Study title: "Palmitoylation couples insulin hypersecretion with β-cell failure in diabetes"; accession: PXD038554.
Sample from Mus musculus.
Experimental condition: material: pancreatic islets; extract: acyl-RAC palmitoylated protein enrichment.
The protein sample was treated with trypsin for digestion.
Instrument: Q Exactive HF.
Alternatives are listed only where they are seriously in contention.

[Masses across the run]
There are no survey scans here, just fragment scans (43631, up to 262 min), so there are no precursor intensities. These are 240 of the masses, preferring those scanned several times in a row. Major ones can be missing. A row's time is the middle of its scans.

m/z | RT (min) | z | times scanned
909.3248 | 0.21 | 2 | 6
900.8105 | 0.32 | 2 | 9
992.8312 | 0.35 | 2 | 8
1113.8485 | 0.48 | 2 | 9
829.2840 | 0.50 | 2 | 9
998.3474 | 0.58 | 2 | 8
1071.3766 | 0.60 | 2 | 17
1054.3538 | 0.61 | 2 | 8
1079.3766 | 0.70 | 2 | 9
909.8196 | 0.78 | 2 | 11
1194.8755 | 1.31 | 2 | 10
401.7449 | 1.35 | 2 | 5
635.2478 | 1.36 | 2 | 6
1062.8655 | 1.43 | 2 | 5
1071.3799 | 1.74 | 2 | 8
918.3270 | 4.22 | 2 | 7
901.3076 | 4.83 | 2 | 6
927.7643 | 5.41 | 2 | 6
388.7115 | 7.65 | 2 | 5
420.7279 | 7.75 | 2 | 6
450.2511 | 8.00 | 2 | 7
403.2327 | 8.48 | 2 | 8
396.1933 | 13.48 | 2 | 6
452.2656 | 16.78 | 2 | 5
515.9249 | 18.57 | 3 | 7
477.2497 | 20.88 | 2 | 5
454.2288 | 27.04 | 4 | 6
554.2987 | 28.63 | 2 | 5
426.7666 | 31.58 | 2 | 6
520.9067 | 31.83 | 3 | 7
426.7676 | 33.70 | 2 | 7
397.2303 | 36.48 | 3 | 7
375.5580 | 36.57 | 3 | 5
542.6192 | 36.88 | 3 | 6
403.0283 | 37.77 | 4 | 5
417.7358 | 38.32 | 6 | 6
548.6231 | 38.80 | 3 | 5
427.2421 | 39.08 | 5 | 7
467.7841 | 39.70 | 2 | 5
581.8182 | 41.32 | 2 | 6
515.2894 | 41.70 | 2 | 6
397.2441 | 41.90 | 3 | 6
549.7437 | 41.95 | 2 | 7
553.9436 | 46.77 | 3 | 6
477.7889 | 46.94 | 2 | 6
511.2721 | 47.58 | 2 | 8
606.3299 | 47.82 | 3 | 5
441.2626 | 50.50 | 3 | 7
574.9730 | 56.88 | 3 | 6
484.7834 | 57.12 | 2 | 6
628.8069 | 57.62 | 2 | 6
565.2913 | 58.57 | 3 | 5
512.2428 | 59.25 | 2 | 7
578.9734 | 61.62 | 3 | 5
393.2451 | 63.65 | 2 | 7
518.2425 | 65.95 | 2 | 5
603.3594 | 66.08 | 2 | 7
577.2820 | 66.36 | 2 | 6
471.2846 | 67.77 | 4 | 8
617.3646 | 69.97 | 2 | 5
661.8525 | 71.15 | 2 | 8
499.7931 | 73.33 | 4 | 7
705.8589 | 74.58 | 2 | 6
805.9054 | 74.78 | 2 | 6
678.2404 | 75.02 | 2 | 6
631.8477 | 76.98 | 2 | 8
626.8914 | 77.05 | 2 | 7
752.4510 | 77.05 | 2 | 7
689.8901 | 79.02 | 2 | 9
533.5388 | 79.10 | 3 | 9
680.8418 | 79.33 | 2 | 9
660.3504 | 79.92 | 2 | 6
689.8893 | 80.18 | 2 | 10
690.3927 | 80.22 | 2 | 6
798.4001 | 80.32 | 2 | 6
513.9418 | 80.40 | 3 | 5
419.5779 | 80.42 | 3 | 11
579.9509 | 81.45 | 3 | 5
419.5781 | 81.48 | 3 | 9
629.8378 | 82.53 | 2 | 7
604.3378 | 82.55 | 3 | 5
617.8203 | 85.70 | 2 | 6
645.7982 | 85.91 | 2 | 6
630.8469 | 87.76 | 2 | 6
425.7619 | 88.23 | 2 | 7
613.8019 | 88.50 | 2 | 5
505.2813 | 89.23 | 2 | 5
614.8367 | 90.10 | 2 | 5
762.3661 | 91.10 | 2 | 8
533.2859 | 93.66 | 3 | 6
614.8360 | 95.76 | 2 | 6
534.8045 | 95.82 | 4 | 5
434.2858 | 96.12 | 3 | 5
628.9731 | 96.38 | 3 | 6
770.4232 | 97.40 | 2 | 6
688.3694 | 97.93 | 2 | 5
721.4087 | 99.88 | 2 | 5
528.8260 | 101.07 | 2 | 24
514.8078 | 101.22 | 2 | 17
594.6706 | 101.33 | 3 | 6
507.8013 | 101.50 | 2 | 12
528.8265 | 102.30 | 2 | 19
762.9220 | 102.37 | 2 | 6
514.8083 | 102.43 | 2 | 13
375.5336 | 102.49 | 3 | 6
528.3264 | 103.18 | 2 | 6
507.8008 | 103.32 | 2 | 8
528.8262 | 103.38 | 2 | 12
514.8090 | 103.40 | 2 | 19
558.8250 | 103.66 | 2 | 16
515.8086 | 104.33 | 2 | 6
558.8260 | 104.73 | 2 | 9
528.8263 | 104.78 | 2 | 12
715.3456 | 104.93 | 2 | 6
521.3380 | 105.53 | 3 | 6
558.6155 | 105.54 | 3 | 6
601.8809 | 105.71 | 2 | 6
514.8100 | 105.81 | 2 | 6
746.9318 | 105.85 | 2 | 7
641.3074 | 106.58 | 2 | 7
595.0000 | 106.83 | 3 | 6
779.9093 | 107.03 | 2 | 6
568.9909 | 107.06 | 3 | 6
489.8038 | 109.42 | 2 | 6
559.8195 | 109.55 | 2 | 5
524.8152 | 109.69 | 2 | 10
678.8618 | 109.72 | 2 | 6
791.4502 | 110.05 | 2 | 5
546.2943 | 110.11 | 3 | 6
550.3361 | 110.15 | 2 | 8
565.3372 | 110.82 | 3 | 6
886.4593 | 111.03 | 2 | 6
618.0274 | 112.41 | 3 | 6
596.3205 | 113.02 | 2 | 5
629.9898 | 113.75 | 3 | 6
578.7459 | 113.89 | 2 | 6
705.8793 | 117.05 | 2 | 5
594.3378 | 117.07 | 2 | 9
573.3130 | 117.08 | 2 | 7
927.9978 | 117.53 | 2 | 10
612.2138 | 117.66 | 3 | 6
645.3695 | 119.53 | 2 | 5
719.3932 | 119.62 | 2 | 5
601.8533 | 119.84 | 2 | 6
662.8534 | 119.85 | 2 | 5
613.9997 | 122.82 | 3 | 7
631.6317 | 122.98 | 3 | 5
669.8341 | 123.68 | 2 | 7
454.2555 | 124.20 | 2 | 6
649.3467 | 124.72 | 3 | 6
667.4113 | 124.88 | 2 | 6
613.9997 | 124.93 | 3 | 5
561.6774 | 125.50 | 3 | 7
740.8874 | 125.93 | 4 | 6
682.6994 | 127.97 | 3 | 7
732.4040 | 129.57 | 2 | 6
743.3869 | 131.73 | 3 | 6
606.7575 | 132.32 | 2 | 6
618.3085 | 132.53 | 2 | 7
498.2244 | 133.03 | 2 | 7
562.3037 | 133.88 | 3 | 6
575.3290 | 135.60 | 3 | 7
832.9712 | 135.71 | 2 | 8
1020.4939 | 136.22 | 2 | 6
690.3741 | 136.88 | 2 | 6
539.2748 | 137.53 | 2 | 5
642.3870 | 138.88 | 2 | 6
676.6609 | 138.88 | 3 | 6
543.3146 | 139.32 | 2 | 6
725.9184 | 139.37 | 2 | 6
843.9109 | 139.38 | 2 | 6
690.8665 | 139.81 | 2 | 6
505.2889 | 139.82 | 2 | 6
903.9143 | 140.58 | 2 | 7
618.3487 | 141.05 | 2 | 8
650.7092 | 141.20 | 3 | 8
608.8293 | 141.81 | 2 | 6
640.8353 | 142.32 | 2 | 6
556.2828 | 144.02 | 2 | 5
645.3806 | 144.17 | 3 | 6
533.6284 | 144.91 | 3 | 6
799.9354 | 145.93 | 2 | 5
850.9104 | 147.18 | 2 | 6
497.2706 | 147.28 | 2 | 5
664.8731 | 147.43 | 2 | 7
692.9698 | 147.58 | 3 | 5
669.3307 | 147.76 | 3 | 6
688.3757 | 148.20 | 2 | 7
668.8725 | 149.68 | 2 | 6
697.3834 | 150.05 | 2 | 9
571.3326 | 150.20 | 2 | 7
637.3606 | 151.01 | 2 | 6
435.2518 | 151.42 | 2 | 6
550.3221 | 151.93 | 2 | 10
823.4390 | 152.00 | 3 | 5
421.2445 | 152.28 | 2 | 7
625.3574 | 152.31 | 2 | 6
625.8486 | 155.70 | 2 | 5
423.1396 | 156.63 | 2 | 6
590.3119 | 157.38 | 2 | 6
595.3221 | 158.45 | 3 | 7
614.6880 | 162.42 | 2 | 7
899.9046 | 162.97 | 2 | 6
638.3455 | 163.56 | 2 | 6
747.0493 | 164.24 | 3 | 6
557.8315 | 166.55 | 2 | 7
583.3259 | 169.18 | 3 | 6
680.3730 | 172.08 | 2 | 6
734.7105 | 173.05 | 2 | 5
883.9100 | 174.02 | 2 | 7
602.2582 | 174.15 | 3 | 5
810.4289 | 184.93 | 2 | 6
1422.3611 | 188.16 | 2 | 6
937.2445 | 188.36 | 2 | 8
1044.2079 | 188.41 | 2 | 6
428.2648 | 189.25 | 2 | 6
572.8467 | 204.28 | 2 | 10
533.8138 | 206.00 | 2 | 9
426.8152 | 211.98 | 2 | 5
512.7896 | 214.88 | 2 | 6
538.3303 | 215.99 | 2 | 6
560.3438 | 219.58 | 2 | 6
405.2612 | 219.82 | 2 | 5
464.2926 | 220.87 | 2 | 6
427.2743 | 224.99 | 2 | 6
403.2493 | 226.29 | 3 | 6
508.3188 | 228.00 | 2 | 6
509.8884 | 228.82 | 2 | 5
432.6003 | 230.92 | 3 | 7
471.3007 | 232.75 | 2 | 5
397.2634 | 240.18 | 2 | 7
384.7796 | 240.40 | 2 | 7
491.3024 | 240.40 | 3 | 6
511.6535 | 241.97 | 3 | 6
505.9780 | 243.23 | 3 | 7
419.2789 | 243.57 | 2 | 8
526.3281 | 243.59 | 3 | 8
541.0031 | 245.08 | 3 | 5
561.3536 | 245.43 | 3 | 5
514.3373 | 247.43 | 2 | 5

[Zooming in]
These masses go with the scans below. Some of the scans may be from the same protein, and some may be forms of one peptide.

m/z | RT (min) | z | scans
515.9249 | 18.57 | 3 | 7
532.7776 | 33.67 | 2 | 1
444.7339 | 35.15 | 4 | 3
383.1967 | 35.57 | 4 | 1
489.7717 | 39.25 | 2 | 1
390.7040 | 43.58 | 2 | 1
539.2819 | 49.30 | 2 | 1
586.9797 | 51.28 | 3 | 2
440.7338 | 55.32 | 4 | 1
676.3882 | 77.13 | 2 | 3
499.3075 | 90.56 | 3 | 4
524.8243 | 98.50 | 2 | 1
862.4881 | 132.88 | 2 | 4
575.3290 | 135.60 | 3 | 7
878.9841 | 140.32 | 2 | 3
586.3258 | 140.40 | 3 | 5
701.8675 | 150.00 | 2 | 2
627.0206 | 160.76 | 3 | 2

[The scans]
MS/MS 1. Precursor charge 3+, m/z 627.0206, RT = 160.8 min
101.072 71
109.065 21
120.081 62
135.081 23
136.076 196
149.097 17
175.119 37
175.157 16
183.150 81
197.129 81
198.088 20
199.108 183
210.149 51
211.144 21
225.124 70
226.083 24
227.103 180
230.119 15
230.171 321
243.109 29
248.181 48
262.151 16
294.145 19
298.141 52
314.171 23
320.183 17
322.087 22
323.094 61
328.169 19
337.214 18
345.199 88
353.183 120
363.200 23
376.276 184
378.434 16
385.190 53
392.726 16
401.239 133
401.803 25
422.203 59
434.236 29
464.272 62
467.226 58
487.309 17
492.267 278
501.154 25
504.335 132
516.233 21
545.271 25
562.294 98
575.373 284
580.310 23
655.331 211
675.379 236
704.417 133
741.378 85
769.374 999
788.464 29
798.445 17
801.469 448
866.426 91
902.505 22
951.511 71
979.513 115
Identified fragments:
376.276,y1
504.335,y2
575.373,y3
704.417,y4
801.469,y5
401.239,y5++
345.199,b1
492.267,b2
655.331,b3
769.374,b4
866.426,b5
979.513,b6
487.309,y2-NH3
392.726,y5-NH3++
464.272,a2
741.378,a4
951.511,a6
183.150,int(PL-CO)
197.129,int(VP)
199.108,int(PE-CO)
211.144,int(PL)
227.103,int(PE)
298.141,int(PEA)
101.072,imm Q
120.081,imm F
136.076,imm Y
230.171,intact tag
Possible sequences: {"(+229.16)-DFYNPLVPEAQK(+229.16)": "99%"}
From: Claudin-3 (Cldn3, Q9Z0G9)

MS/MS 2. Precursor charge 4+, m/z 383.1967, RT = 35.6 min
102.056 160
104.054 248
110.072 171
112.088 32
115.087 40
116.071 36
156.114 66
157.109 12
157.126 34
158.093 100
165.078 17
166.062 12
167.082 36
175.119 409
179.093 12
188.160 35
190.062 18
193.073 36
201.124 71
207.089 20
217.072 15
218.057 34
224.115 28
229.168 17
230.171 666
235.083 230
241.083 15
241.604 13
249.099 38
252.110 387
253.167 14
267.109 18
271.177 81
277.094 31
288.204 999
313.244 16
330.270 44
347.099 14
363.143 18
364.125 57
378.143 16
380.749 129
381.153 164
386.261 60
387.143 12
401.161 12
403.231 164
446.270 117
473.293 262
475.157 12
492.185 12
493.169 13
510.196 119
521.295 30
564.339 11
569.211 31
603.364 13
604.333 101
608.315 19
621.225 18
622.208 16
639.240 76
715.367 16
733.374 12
Identified fragments:
175.119,y1
288.204,y2
403.231,y3
380.749,y4++
446.270,y5++
252.110,b2
381.153,b3
510.196,b4
639.240,b5
157.109,y1-H2O
158.093,y1-NH3
271.177,y2-NH3
235.083,b2-NH3
363.143,b3-H2O
364.125,b3-NH3
492.185,b4-H2O
493.169,b4-NH3
621.225,b5-H2O
622.208,b5-NH3
224.115,a2
249.099,int(HE-H2O)
267.109,int(HE)
473.293,int(K(+229.16)D)
604.333,int(MK(+229.16)D)
733.374,int(EMK(+229.16)D)
102.056,imm E
104.054,imm M
110.072,imm H
112.088,imm R-NH3
230.171,intact tag
Possible sequences: {"NHEEEMK(+229.16)DLR": "99%"}

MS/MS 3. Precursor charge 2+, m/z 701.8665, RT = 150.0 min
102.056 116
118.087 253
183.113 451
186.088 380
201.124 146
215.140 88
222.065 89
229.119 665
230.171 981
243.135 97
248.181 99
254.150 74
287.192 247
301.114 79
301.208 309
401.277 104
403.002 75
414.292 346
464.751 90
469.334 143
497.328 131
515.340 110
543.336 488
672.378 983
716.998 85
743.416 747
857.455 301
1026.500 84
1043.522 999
Identified fragments:
118.087,y1
301.208,b1
414.292,b2
543.336,b3
672.378,b4
743.416,b5
857.455,b6
1043.522,b8
229.119,y2-H2O
1026.500,b8-NH3
515.340,a3
186.088,int(AN)
215.140,int(LE-CO)
243.135,int(LE)
301.114,int(NAD)
102.056,imm E
230.171,intact tag
Possible sequences: {"(+229.16)-ALEEANADLEV": "99%"}

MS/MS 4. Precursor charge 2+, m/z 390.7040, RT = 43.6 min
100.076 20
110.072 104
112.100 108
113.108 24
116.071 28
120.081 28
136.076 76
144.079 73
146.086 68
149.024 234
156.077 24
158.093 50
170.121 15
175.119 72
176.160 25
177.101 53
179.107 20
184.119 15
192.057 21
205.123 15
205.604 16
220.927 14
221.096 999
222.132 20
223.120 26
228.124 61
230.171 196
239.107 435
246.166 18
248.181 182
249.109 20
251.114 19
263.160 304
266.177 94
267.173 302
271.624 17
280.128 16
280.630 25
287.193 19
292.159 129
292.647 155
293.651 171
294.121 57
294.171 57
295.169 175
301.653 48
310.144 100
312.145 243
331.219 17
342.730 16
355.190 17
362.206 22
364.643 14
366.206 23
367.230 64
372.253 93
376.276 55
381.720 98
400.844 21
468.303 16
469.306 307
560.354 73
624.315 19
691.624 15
Identified fragments: nothing assigned
Possible sequences: not identified

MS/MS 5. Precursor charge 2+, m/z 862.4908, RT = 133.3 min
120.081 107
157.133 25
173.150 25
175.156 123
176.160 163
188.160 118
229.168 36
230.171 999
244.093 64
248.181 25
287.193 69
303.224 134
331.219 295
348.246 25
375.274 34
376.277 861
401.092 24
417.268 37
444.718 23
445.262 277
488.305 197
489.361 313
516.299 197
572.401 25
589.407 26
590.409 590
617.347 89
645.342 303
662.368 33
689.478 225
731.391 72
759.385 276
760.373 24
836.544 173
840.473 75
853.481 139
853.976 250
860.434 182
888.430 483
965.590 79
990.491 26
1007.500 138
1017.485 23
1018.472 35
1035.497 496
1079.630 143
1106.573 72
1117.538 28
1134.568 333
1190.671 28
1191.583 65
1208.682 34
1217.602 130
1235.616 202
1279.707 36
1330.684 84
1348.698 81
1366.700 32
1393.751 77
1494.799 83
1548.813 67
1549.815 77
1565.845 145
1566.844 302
Identified fragments:
376.277,y1
489.361,y2
590.409,y3
689.478,y4
836.544,y5
965.590,y6
1079.630,y7
1208.682,y8
1279.707,y9
1393.751,y10
331.219,b1
445.262,b2
516.299,b3
645.342,b4
759.385,b5
888.430,b6
1035.497,b7
1134.568,b8
1235.616,b9
1348.698,b10
572.401,y3-H2O
1190.671,y8-H2O
1017.485,b7-H2O
1018.472,b7-NH3
1117.538,b8-NH3
1217.602,b9-H2O
1330.684,b10-H2O
303.224,a1
417.268,a2
488.305,a3
617.347,a4
731.391,a5
860.434,a6
1007.500,a7
1106.573,a8
853.481,p-H2O++
853.976,p-NH3++
244.093,int(EN)
120.081,imm F
230.171,intact tag
Possible sequences: {"(+229.16)-TNAENEFVTIK(+229.16)": "99%"}

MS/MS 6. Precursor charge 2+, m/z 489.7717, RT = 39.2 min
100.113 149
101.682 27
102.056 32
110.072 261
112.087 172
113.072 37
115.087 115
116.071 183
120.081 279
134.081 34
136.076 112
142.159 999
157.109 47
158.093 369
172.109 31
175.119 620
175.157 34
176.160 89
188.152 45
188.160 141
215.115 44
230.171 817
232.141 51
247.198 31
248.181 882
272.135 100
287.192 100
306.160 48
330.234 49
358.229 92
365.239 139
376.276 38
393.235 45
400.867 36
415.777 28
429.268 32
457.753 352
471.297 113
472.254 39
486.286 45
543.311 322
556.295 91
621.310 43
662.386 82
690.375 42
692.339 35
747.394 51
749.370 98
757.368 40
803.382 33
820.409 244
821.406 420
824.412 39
Identified fragments:
175.119,y1
232.141,y2
621.310,y7
692.339,y8
287.192,b1
358.229,b2
429.268,b3
486.286,b4
543.311,b5
690.375,b6
747.394,b7
157.109,y1-H2O
158.093,y1-NH3
215.115,y2-NH3
272.135,y3-NH3
330.234,a2
662.386,a6
112.087,imm R-NH3
120.081,imm F
230.171,intact tag
Possible sequences: {"(+229.16)-GAAGGFGGR": "99%"}

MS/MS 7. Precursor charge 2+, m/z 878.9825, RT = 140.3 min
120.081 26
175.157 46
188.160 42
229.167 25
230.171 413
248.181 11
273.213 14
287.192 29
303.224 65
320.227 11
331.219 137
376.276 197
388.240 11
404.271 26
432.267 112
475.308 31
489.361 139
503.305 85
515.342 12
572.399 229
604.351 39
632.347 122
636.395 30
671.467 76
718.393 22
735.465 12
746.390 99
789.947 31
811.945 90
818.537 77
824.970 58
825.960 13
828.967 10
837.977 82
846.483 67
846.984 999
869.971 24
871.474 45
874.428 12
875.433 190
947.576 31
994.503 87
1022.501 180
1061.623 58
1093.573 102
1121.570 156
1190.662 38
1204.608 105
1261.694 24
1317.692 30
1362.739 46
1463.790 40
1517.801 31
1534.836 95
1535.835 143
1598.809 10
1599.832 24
Identified fragments:
376.276,y1
489.361,y2
636.395,y3
735.465,y4
331.219,b1
432.267,b2
503.305,b3
632.347,b4
746.390,b5
875.433,b6
1022.501,b7
1121.570,b8
572.399,y3-CH4SO
671.467,y4-CH4SO
818.537,y5-CH4SO
947.576,y6-CH4SO
1061.623,y7-CH4SO
1190.662,y8-CH4SO
1261.694,y9-CH4SO
1204.608,b9-CH4SO
1317.692,b10-CH4SO
303.224,a1
404.271,a2
475.308,a3
604.351,a4
718.393,a5
994.503,a7
1093.573,a8
846.984,p-CH4SO++
869.971,p-H2O++
120.081,imm F
230.171,intact tag
Possible sequences: {"(+229.16)-TTAENEFVM(+15.99)LK(+229.16)": "99%"}

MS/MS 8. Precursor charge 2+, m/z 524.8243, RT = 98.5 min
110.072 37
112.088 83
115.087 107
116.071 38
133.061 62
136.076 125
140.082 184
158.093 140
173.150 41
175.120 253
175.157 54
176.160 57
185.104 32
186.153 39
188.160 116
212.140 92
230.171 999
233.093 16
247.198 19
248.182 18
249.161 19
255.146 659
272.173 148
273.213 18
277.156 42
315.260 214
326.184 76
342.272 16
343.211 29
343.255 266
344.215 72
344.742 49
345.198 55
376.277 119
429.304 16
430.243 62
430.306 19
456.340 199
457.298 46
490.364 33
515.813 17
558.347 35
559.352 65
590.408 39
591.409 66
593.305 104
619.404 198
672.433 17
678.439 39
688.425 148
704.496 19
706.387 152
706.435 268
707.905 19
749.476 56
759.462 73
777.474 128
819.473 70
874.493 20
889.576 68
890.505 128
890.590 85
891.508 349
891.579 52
Identified fragments:
175.120,y1
272.173,y2
343.211,y3
430.243,y4
593.305,y5
706.387,y6
343.255,b1
456.340,b2
619.404,b3
706.435,b4
777.474,b5
158.093,y1-NH3
255.146,y2-NH3
326.184,y3-NH3
688.425,b4-H2O
759.462,b5-H2O
315.260,a1
591.409,a3
678.439,a4
749.476,a5
515.813,p-H2O++
249.161,int(LY-CO)
277.156,int(LY)
112.088,imm R-NH3
136.076,imm Y
230.171,intact tag
Possible sequences: {"(+229.16)-ILYSAPR": "99%"}
From: Claudin-3 (Cldn3, Q9Z0G9)

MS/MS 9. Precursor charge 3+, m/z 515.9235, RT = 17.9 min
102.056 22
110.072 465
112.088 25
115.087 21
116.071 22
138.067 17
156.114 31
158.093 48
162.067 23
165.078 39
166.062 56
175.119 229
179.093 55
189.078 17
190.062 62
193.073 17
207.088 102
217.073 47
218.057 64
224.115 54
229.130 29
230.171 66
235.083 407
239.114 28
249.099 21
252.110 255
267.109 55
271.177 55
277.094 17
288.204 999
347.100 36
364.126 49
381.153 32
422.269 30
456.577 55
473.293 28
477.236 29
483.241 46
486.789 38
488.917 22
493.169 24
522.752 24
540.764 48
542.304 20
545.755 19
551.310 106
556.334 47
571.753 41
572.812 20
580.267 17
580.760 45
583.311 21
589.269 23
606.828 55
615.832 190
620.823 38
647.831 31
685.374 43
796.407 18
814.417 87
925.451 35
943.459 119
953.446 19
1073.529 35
Identified fragments:
175.119,y1
288.204,y2
583.311,y7++
647.831,y8++
252.110,b2
381.153,b3
158.093,y1-NH3
271.177,y2-NH3
551.310,y7-CH4SO++
615.832,y8-CH4SO++
235.083,b2-NH3
364.126,b3-NH3
493.169,b4-NH3
224.115,a2
239.114,int(HE-CO)
249.099,int(HE-H2O)
267.109,int(HE)
473.293,int(K(+229.16)D)
102.056,imm E
110.072,imm H
112.088,imm R-NH3
230.171,intact tag
Possible sequences: {"NHEEEM(+15.99)K(+229.16)DLR": "45%"}

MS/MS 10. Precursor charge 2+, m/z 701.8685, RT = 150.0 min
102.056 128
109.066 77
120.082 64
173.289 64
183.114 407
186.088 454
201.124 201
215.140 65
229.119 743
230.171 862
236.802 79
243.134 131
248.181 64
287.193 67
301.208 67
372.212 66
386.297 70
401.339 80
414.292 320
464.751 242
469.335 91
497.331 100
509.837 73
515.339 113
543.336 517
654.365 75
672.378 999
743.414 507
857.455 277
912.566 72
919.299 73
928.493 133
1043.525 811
The same precursor as scan 3 and at about the same time. Recurring here: that scan's b1, b2, b3, b4, b5, b6 and b8.
Identified fragments:
301.208,b1
414.292,b2
543.336,b3
672.378,b4
743.414,b5
857.455,b6
928.493,b7
1043.525,b8
229.119,y2-H2O
654.365,b4-H2O
386.297,a2
515.339,a3
186.088,int(AN)
215.140,int(LE-CO)
243.134,int(LE)
102.056,imm E
230.171,intact tag
Possible sequences: {"(+229.16)-ALEEANADLEV": "99%"}

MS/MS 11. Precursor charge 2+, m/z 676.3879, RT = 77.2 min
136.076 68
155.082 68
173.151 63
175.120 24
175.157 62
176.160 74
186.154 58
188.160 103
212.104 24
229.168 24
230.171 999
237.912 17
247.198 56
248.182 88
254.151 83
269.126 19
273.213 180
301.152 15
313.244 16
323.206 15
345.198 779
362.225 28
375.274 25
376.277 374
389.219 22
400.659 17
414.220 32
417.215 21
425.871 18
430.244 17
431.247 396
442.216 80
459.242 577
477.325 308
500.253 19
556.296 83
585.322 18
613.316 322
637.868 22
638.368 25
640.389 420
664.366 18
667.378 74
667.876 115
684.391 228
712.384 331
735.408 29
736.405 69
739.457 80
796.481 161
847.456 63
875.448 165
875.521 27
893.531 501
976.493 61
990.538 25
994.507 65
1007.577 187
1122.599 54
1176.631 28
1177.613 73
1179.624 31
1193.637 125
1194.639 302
Identified fragments:
376.277,y1
477.325,y2
640.389,y3
739.457,y4
796.481,y5
893.531,y6
1007.577,y7
345.198,b1
459.242,b2
556.296,b3
613.316,b4
712.384,b5
875.448,b6
976.493,b7
875.521,y6-H2O
442.216,b2-NH3
431.247,a2
585.322,a4
684.391,a5
847.456,a6
667.378,p-H2O++
667.876,p-NH3++
155.082,int(PG)
212.104,int(NP)
254.151,int(PGV)
269.126,int(NPG)
417.215,int(PGVY)
136.076,imm Y
230.171,intact tag
Possible sequences: {"(+229.16)-DNPGVYTK(+229.16)": "99%"}
From: Trypsin-4 (Try4, Q9R0T7) (or a close relative)

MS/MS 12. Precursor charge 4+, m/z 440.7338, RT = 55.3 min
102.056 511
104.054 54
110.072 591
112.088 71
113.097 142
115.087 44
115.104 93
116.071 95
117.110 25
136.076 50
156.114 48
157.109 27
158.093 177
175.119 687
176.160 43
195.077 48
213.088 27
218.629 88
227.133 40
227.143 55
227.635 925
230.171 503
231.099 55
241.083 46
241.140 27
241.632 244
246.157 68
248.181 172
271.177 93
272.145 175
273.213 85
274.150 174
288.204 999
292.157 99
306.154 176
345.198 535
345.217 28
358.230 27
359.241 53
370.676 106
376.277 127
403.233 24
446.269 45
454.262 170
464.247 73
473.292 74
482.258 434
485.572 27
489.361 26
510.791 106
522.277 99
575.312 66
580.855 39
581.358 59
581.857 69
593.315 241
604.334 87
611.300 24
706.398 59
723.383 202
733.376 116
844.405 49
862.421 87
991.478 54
Relative to scan 2, the neutral mass is about 230.15 Da heavier. Shared peaks include that scan's y1, y2, y3 and y5++. Moved by the same mass: that scan's b2 to 482.258, b3 to 611.300.
Identified fragments:
175.119,y1
288.204,y2
403.233,y3
446.269,y5++
510.791,y6++
575.312,y7++
345.198,b1
482.258,b2
241.632,b2++
611.300,b3
306.154,b3++
370.676,b4++
157.109,y1-H2O
158.093,y1-NH3
271.177,y2-NH3
464.247,b2-H2O
454.262,a2
473.292,int(K(+229.16)D)
604.334,int(MK(+229.16)D)
733.376,int(EMK(+229.16)D)
102.056,imm E
104.054,imm M
110.072,imm H
112.088,imm R-NH3
230.171,intact tag
Possible sequences: {"(+229.16)-N(+0.98)HEEEMK(+229.16)DLR": "99%"}

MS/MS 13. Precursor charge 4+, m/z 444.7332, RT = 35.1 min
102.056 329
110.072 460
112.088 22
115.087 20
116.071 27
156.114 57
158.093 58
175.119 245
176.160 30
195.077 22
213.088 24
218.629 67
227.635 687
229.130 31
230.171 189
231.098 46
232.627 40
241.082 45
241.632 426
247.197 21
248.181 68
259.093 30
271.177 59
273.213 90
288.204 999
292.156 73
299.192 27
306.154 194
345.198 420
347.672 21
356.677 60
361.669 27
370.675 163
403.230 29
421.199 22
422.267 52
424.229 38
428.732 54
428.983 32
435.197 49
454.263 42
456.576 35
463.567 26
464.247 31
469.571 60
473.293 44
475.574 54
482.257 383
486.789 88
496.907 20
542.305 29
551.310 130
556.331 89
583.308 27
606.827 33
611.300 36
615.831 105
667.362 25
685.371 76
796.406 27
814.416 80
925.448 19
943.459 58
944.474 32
Compared with scan 12, this peptide measures about 16.00 Da heavier. Recurring here: scan 12's b2, b2++, b3, b3++, b4++, y1, y2 and y3. Shifted by that mass, divided by the ion's charge: that scan's y5++ to 454.263, y7++ to 583.308.
Identified fragments:
175.119,y1
288.204,y2
403.230,y3
454.263,y5++
583.308,y7++
292.156,y7++++
345.198,b1
482.257,b2
241.632,b2++
611.300,b3
306.154,b3++
370.675,b4++
435.197,b5++
496.907,b8+++
158.093,y1-NH3
271.177,y2-NH3
422.267,y5-CH4SO++
551.310,y7-CH4SO++
464.247,b2-H2O
232.627,b2-H2O++
361.669,b4-H2O++
428.732,p-CH4SO++++
231.098,int(EE-CO)
241.082,int(EE-H2O)
259.093,int(EE)
473.293,int(K(+229.16)D)
102.056,imm E
110.072,imm H
112.088,imm R-NH3
230.171,intact tag
428.983,p-CH4SO++++ isotope
Possible sequences: {"(+229.16)-N(+0.98)HEEEM(+15.99)K(+229.16)DLR": "99%"}

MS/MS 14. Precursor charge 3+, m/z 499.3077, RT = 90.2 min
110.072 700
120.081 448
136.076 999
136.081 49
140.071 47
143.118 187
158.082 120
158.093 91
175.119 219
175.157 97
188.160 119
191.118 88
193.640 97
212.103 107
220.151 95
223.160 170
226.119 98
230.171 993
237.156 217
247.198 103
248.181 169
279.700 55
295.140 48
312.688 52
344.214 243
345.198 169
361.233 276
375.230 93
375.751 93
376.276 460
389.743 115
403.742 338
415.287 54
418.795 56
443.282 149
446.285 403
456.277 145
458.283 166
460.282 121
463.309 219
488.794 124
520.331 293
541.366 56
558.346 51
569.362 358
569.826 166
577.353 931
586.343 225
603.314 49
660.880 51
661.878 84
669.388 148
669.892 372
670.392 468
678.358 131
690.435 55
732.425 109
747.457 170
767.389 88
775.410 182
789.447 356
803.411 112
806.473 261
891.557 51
Identified fragments:
376.276,y1
463.309,y2
520.331,y3
577.353,y4
690.435,y5
747.457,y6
193.640,b1++
237.156,b2++
375.230,b4++
806.473,b5
403.742,b5++
460.282,b6++
488.794,b7++
446.285,y2-NH3
456.277,b2-NH3
569.362,b3-NH3
732.425,b4-NH3
789.447,b5-NH3
136.076,imm Y
230.171,intact tag
Possible sequences: {"(+229.16)-RSLYGLGGSK(+229.16)": "99%"}

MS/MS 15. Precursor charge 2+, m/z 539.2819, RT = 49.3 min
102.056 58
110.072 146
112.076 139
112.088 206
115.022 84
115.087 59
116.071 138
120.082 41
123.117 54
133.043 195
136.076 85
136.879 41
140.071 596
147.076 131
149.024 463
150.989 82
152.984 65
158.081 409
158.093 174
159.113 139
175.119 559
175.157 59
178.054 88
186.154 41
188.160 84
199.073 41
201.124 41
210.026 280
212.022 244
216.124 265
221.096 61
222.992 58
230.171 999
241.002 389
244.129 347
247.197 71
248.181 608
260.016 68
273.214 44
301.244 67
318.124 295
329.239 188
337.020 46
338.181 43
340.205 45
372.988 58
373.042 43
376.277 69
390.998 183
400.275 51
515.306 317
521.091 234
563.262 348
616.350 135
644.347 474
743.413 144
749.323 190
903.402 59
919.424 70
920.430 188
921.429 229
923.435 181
Identified fragments:
175.119,y1
563.262,y4
749.323,y6
329.239,b1
400.275,b2
515.306,b3
644.347,b4
743.413,b5
158.093,y1-NH3
318.124,y2-NH3
301.244,a1
616.350,a4
102.056,imm E
112.088,imm R-NH3
133.043,imm C(cam)
230.171,intact tag
Possible sequences: {"(+229.16)-VADEVC(+57.02)R": "98%"}
From: Destrin (Dstn, Q9R0P5)

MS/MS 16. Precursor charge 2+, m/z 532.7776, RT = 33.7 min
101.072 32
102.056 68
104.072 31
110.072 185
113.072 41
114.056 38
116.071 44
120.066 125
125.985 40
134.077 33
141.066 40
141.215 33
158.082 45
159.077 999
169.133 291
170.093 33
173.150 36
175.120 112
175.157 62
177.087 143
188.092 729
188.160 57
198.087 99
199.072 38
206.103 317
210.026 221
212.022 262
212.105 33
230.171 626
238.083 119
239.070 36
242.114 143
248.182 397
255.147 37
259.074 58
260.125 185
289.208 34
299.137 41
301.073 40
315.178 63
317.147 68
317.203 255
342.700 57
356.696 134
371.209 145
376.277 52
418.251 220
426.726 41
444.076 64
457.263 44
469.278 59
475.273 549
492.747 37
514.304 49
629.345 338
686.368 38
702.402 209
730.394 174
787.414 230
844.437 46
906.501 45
Identified fragments:
120.066,y1
177.087,y2
317.203,b1
418.251,b2
475.273,b3
629.345,b5
730.394,b6
787.414,b7
102.056,y1-H2O
159.077,y2-H2O
260.125,y3-H2O
317.147,y4-H2O
457.263,b3-H2O
289.208,a1
702.402,a6
212.105,int(GPG)
230.171,intact tag
Possible sequences: {"(+229.16)-STGPGTGTGT": "99%"}
From: Claudin-3 (Cldn3, Q9Z0G9)

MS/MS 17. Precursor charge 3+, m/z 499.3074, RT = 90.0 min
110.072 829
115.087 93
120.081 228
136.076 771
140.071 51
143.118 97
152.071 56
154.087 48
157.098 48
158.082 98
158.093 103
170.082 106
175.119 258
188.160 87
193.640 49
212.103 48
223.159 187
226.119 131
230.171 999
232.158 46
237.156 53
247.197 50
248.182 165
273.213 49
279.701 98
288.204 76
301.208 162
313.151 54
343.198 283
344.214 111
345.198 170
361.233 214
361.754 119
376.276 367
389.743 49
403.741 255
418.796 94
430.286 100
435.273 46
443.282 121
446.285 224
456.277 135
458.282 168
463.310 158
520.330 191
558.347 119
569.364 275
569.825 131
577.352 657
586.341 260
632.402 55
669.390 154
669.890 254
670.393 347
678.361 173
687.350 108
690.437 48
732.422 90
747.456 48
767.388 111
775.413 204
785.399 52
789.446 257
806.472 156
Same precursor as scan 14 and at about the same time. Recurring here: that scan's b5, b5++, y1, y2, y3, y4, y5 and y6.
Identified fragments:
376.276,y1
463.310,y2
232.158,y2++
520.330,y3
577.352,y4
690.437,y5
747.456,y6
193.640,b1++
237.156,b2++
806.472,b5
403.741,b5++
446.285,y2-NH3
456.277,b2-NH3
569.364,b3-NH3
732.422,b4-NH3
789.446,b5-NH3
136.076,imm Y
230.171,intact tag
Possible sequences: {"(+229.16)-RSLYGLGGSK(+229.16)": "99%"}

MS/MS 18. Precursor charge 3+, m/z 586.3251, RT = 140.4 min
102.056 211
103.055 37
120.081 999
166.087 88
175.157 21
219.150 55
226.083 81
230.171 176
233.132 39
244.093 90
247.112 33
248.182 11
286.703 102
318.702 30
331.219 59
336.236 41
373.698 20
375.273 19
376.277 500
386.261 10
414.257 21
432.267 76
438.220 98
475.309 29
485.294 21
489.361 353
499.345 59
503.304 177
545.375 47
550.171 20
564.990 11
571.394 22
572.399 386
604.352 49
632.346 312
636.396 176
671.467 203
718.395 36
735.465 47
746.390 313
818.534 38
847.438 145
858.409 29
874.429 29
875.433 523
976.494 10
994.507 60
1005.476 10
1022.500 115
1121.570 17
The same neutral mass as scan 7, in a different charge state and at about the same time. Shared peaks include scan 7's b5, b6, b7, b8, y1, y2, y3 and y4.
Identified fragments:
376.277,y1
489.361,y2
636.396,y3
318.702,y3++
735.465,y4
331.219,b1
432.267,b2
503.304,b3
632.346,b4
746.390,b5
875.433,b6
1022.500,b7
1121.570,b8
572.399,y3-CH4SO
286.703,y3-CH4SO++
671.467,y4-CH4SO
818.534,y5-CH4SO
414.257,b2-H2O
485.294,b3-H2O
858.409,b6-NH3
1005.476,b7-NH3
475.309,a3
604.352,a4
718.395,a5
847.438,a6
994.507,a7
564.990,p-CH4SO+++
226.083,int(EN-H2O)
244.093,int(EN)
247.112,int(VM(+15.99))
102.056,imm E
120.081,imm F
230.171,intact tag
Possible sequences: {"(+229.16)-TTAENEFVM(+15.99)LK(+229.16)": "99%"}

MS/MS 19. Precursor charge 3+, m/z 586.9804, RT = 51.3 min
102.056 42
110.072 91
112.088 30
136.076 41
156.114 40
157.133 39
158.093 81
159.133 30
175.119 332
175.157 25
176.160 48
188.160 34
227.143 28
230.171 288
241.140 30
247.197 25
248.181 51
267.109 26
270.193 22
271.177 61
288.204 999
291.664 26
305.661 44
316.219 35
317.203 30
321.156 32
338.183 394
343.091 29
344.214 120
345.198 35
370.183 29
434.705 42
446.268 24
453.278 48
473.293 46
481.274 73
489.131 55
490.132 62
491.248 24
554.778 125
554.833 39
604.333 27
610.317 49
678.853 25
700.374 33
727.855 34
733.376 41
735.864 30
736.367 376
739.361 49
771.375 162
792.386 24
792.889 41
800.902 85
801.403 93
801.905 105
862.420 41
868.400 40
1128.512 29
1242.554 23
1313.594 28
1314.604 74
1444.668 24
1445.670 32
Relative to scan 2, this peptide measures about 229.16 Da heavier. Shared peaks include that scan's y1, y2 and y5++. Shifted by that mass: scan 2's b2 to 481.274, b3 to 610.317, b4 to 739.361, b5 to 868.400.
Identified fragments:
175.119,y1
288.204,y2
446.268,y5++
344.214,b1
481.274,b2
241.140,b2++
610.317,b3
305.661,b3++
739.361,b4
370.183,b4++
868.400,b5
434.705,b5++
678.853,b7++
736.367,b8++
158.093,y1-NH3
270.193,y2-H2O
271.177,y2-NH3
727.855,b8-NH3++
316.219,a1
453.278,a2
267.109,int(HE)
473.293,int(K(+229.16)D)
604.333,int(MK(+229.16)D)
733.376,int(EMK(+229.16)D)
102.056,imm E
110.072,imm H
112.088,imm R-NH3
230.171,intact tag
Possible sequences: {"(+229.16)-NHEEEMK(+229.16)DLR": "99%"}

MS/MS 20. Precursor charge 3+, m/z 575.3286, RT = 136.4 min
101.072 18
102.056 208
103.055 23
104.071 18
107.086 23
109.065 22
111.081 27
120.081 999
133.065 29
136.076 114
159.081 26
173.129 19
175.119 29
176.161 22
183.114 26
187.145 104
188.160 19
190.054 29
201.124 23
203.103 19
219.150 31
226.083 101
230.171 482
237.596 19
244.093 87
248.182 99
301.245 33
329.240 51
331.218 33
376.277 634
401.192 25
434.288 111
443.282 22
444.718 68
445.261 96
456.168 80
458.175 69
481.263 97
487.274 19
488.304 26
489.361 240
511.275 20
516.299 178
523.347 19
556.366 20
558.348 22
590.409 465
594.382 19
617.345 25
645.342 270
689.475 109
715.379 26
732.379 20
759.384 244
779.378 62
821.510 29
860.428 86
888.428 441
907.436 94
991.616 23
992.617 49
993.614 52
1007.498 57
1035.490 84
The same neutral mass as scan 5, in a different charge state, but 3 min later. Recurring here: that scan's b4, b5, b6, b7, y1, y2, y3 and y4.
Identified fragments:
376.277,y1
489.361,y2
590.409,y3
689.475,y4
331.218,b1
445.261,b2
516.299,b3
645.342,b4
759.384,b5
888.428,b6
1035.490,b7
488.304,a3
617.345,a4
860.428,a6
1007.498,a7
173.129,int(VT-CO)
183.114,int(VT-H2O)
201.124,int(VT)
226.083,int(EN-H2O)
244.093,int(EN)
102.056,imm E
120.081,imm F
230.171,intact tag
Possible sequences: {"(+229.16)-TNAENEFVTIK(+229.16)": "99%"}

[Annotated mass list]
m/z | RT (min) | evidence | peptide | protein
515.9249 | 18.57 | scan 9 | NHEEEM(+15.99)K(+229.16)DLR (only a guess) | -
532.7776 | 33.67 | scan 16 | (+229.16)-STGPGTGTGT | Cldn3
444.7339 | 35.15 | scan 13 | (+229.16)-N(+0.98)HEEEM(+15.99)K(+229.16)DLR | -
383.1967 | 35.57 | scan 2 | NHEEEMK(+229.16)DLR | -
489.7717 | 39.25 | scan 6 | (+229.16)-GAAGGFGGR | -
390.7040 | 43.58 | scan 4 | unknown | -
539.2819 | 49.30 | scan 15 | (+229.16)-VADEVC(+57.02)R | Dstn
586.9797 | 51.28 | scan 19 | (+229.16)-NHEEEMK(+229.16)DLR | -
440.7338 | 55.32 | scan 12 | (+229.16)-N(+0.98)HEEEMK(+229.16)DLR | -
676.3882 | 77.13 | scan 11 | (+229.16)-DNPGVYTK(+229.16) | Try4 (or a close relative)
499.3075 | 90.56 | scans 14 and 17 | (+229.16)-RSLYGLGGSK(+229.16) | -
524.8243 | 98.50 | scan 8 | (+229.16)-ILYSAPR | Cldn3
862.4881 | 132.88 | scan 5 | (+229.16)-TNAENEFVTIK(+229.16) | -
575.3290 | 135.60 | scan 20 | (+229.16)-TNAENEFVTIK(+229.16) | -
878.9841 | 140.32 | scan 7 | (+229.16)-TTAENEFVM(+15.99)LK(+229.16) | -
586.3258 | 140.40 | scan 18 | (+229.16)-TTAENEFVM(+15.99)LK(+229.16) | -
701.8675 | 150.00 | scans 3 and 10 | (+229.16)-ALEEANADLEV | -
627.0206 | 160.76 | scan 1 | (+229.16)-DFYNPLVPEAQK(+229.16) | Cldn3

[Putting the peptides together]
- Scans 1, 8 and 16: 3 peptides of Claudin-3 (Cldn3, Q9Z0G9). These scans cover residues 145-156 and 195-211 of its 219 residues.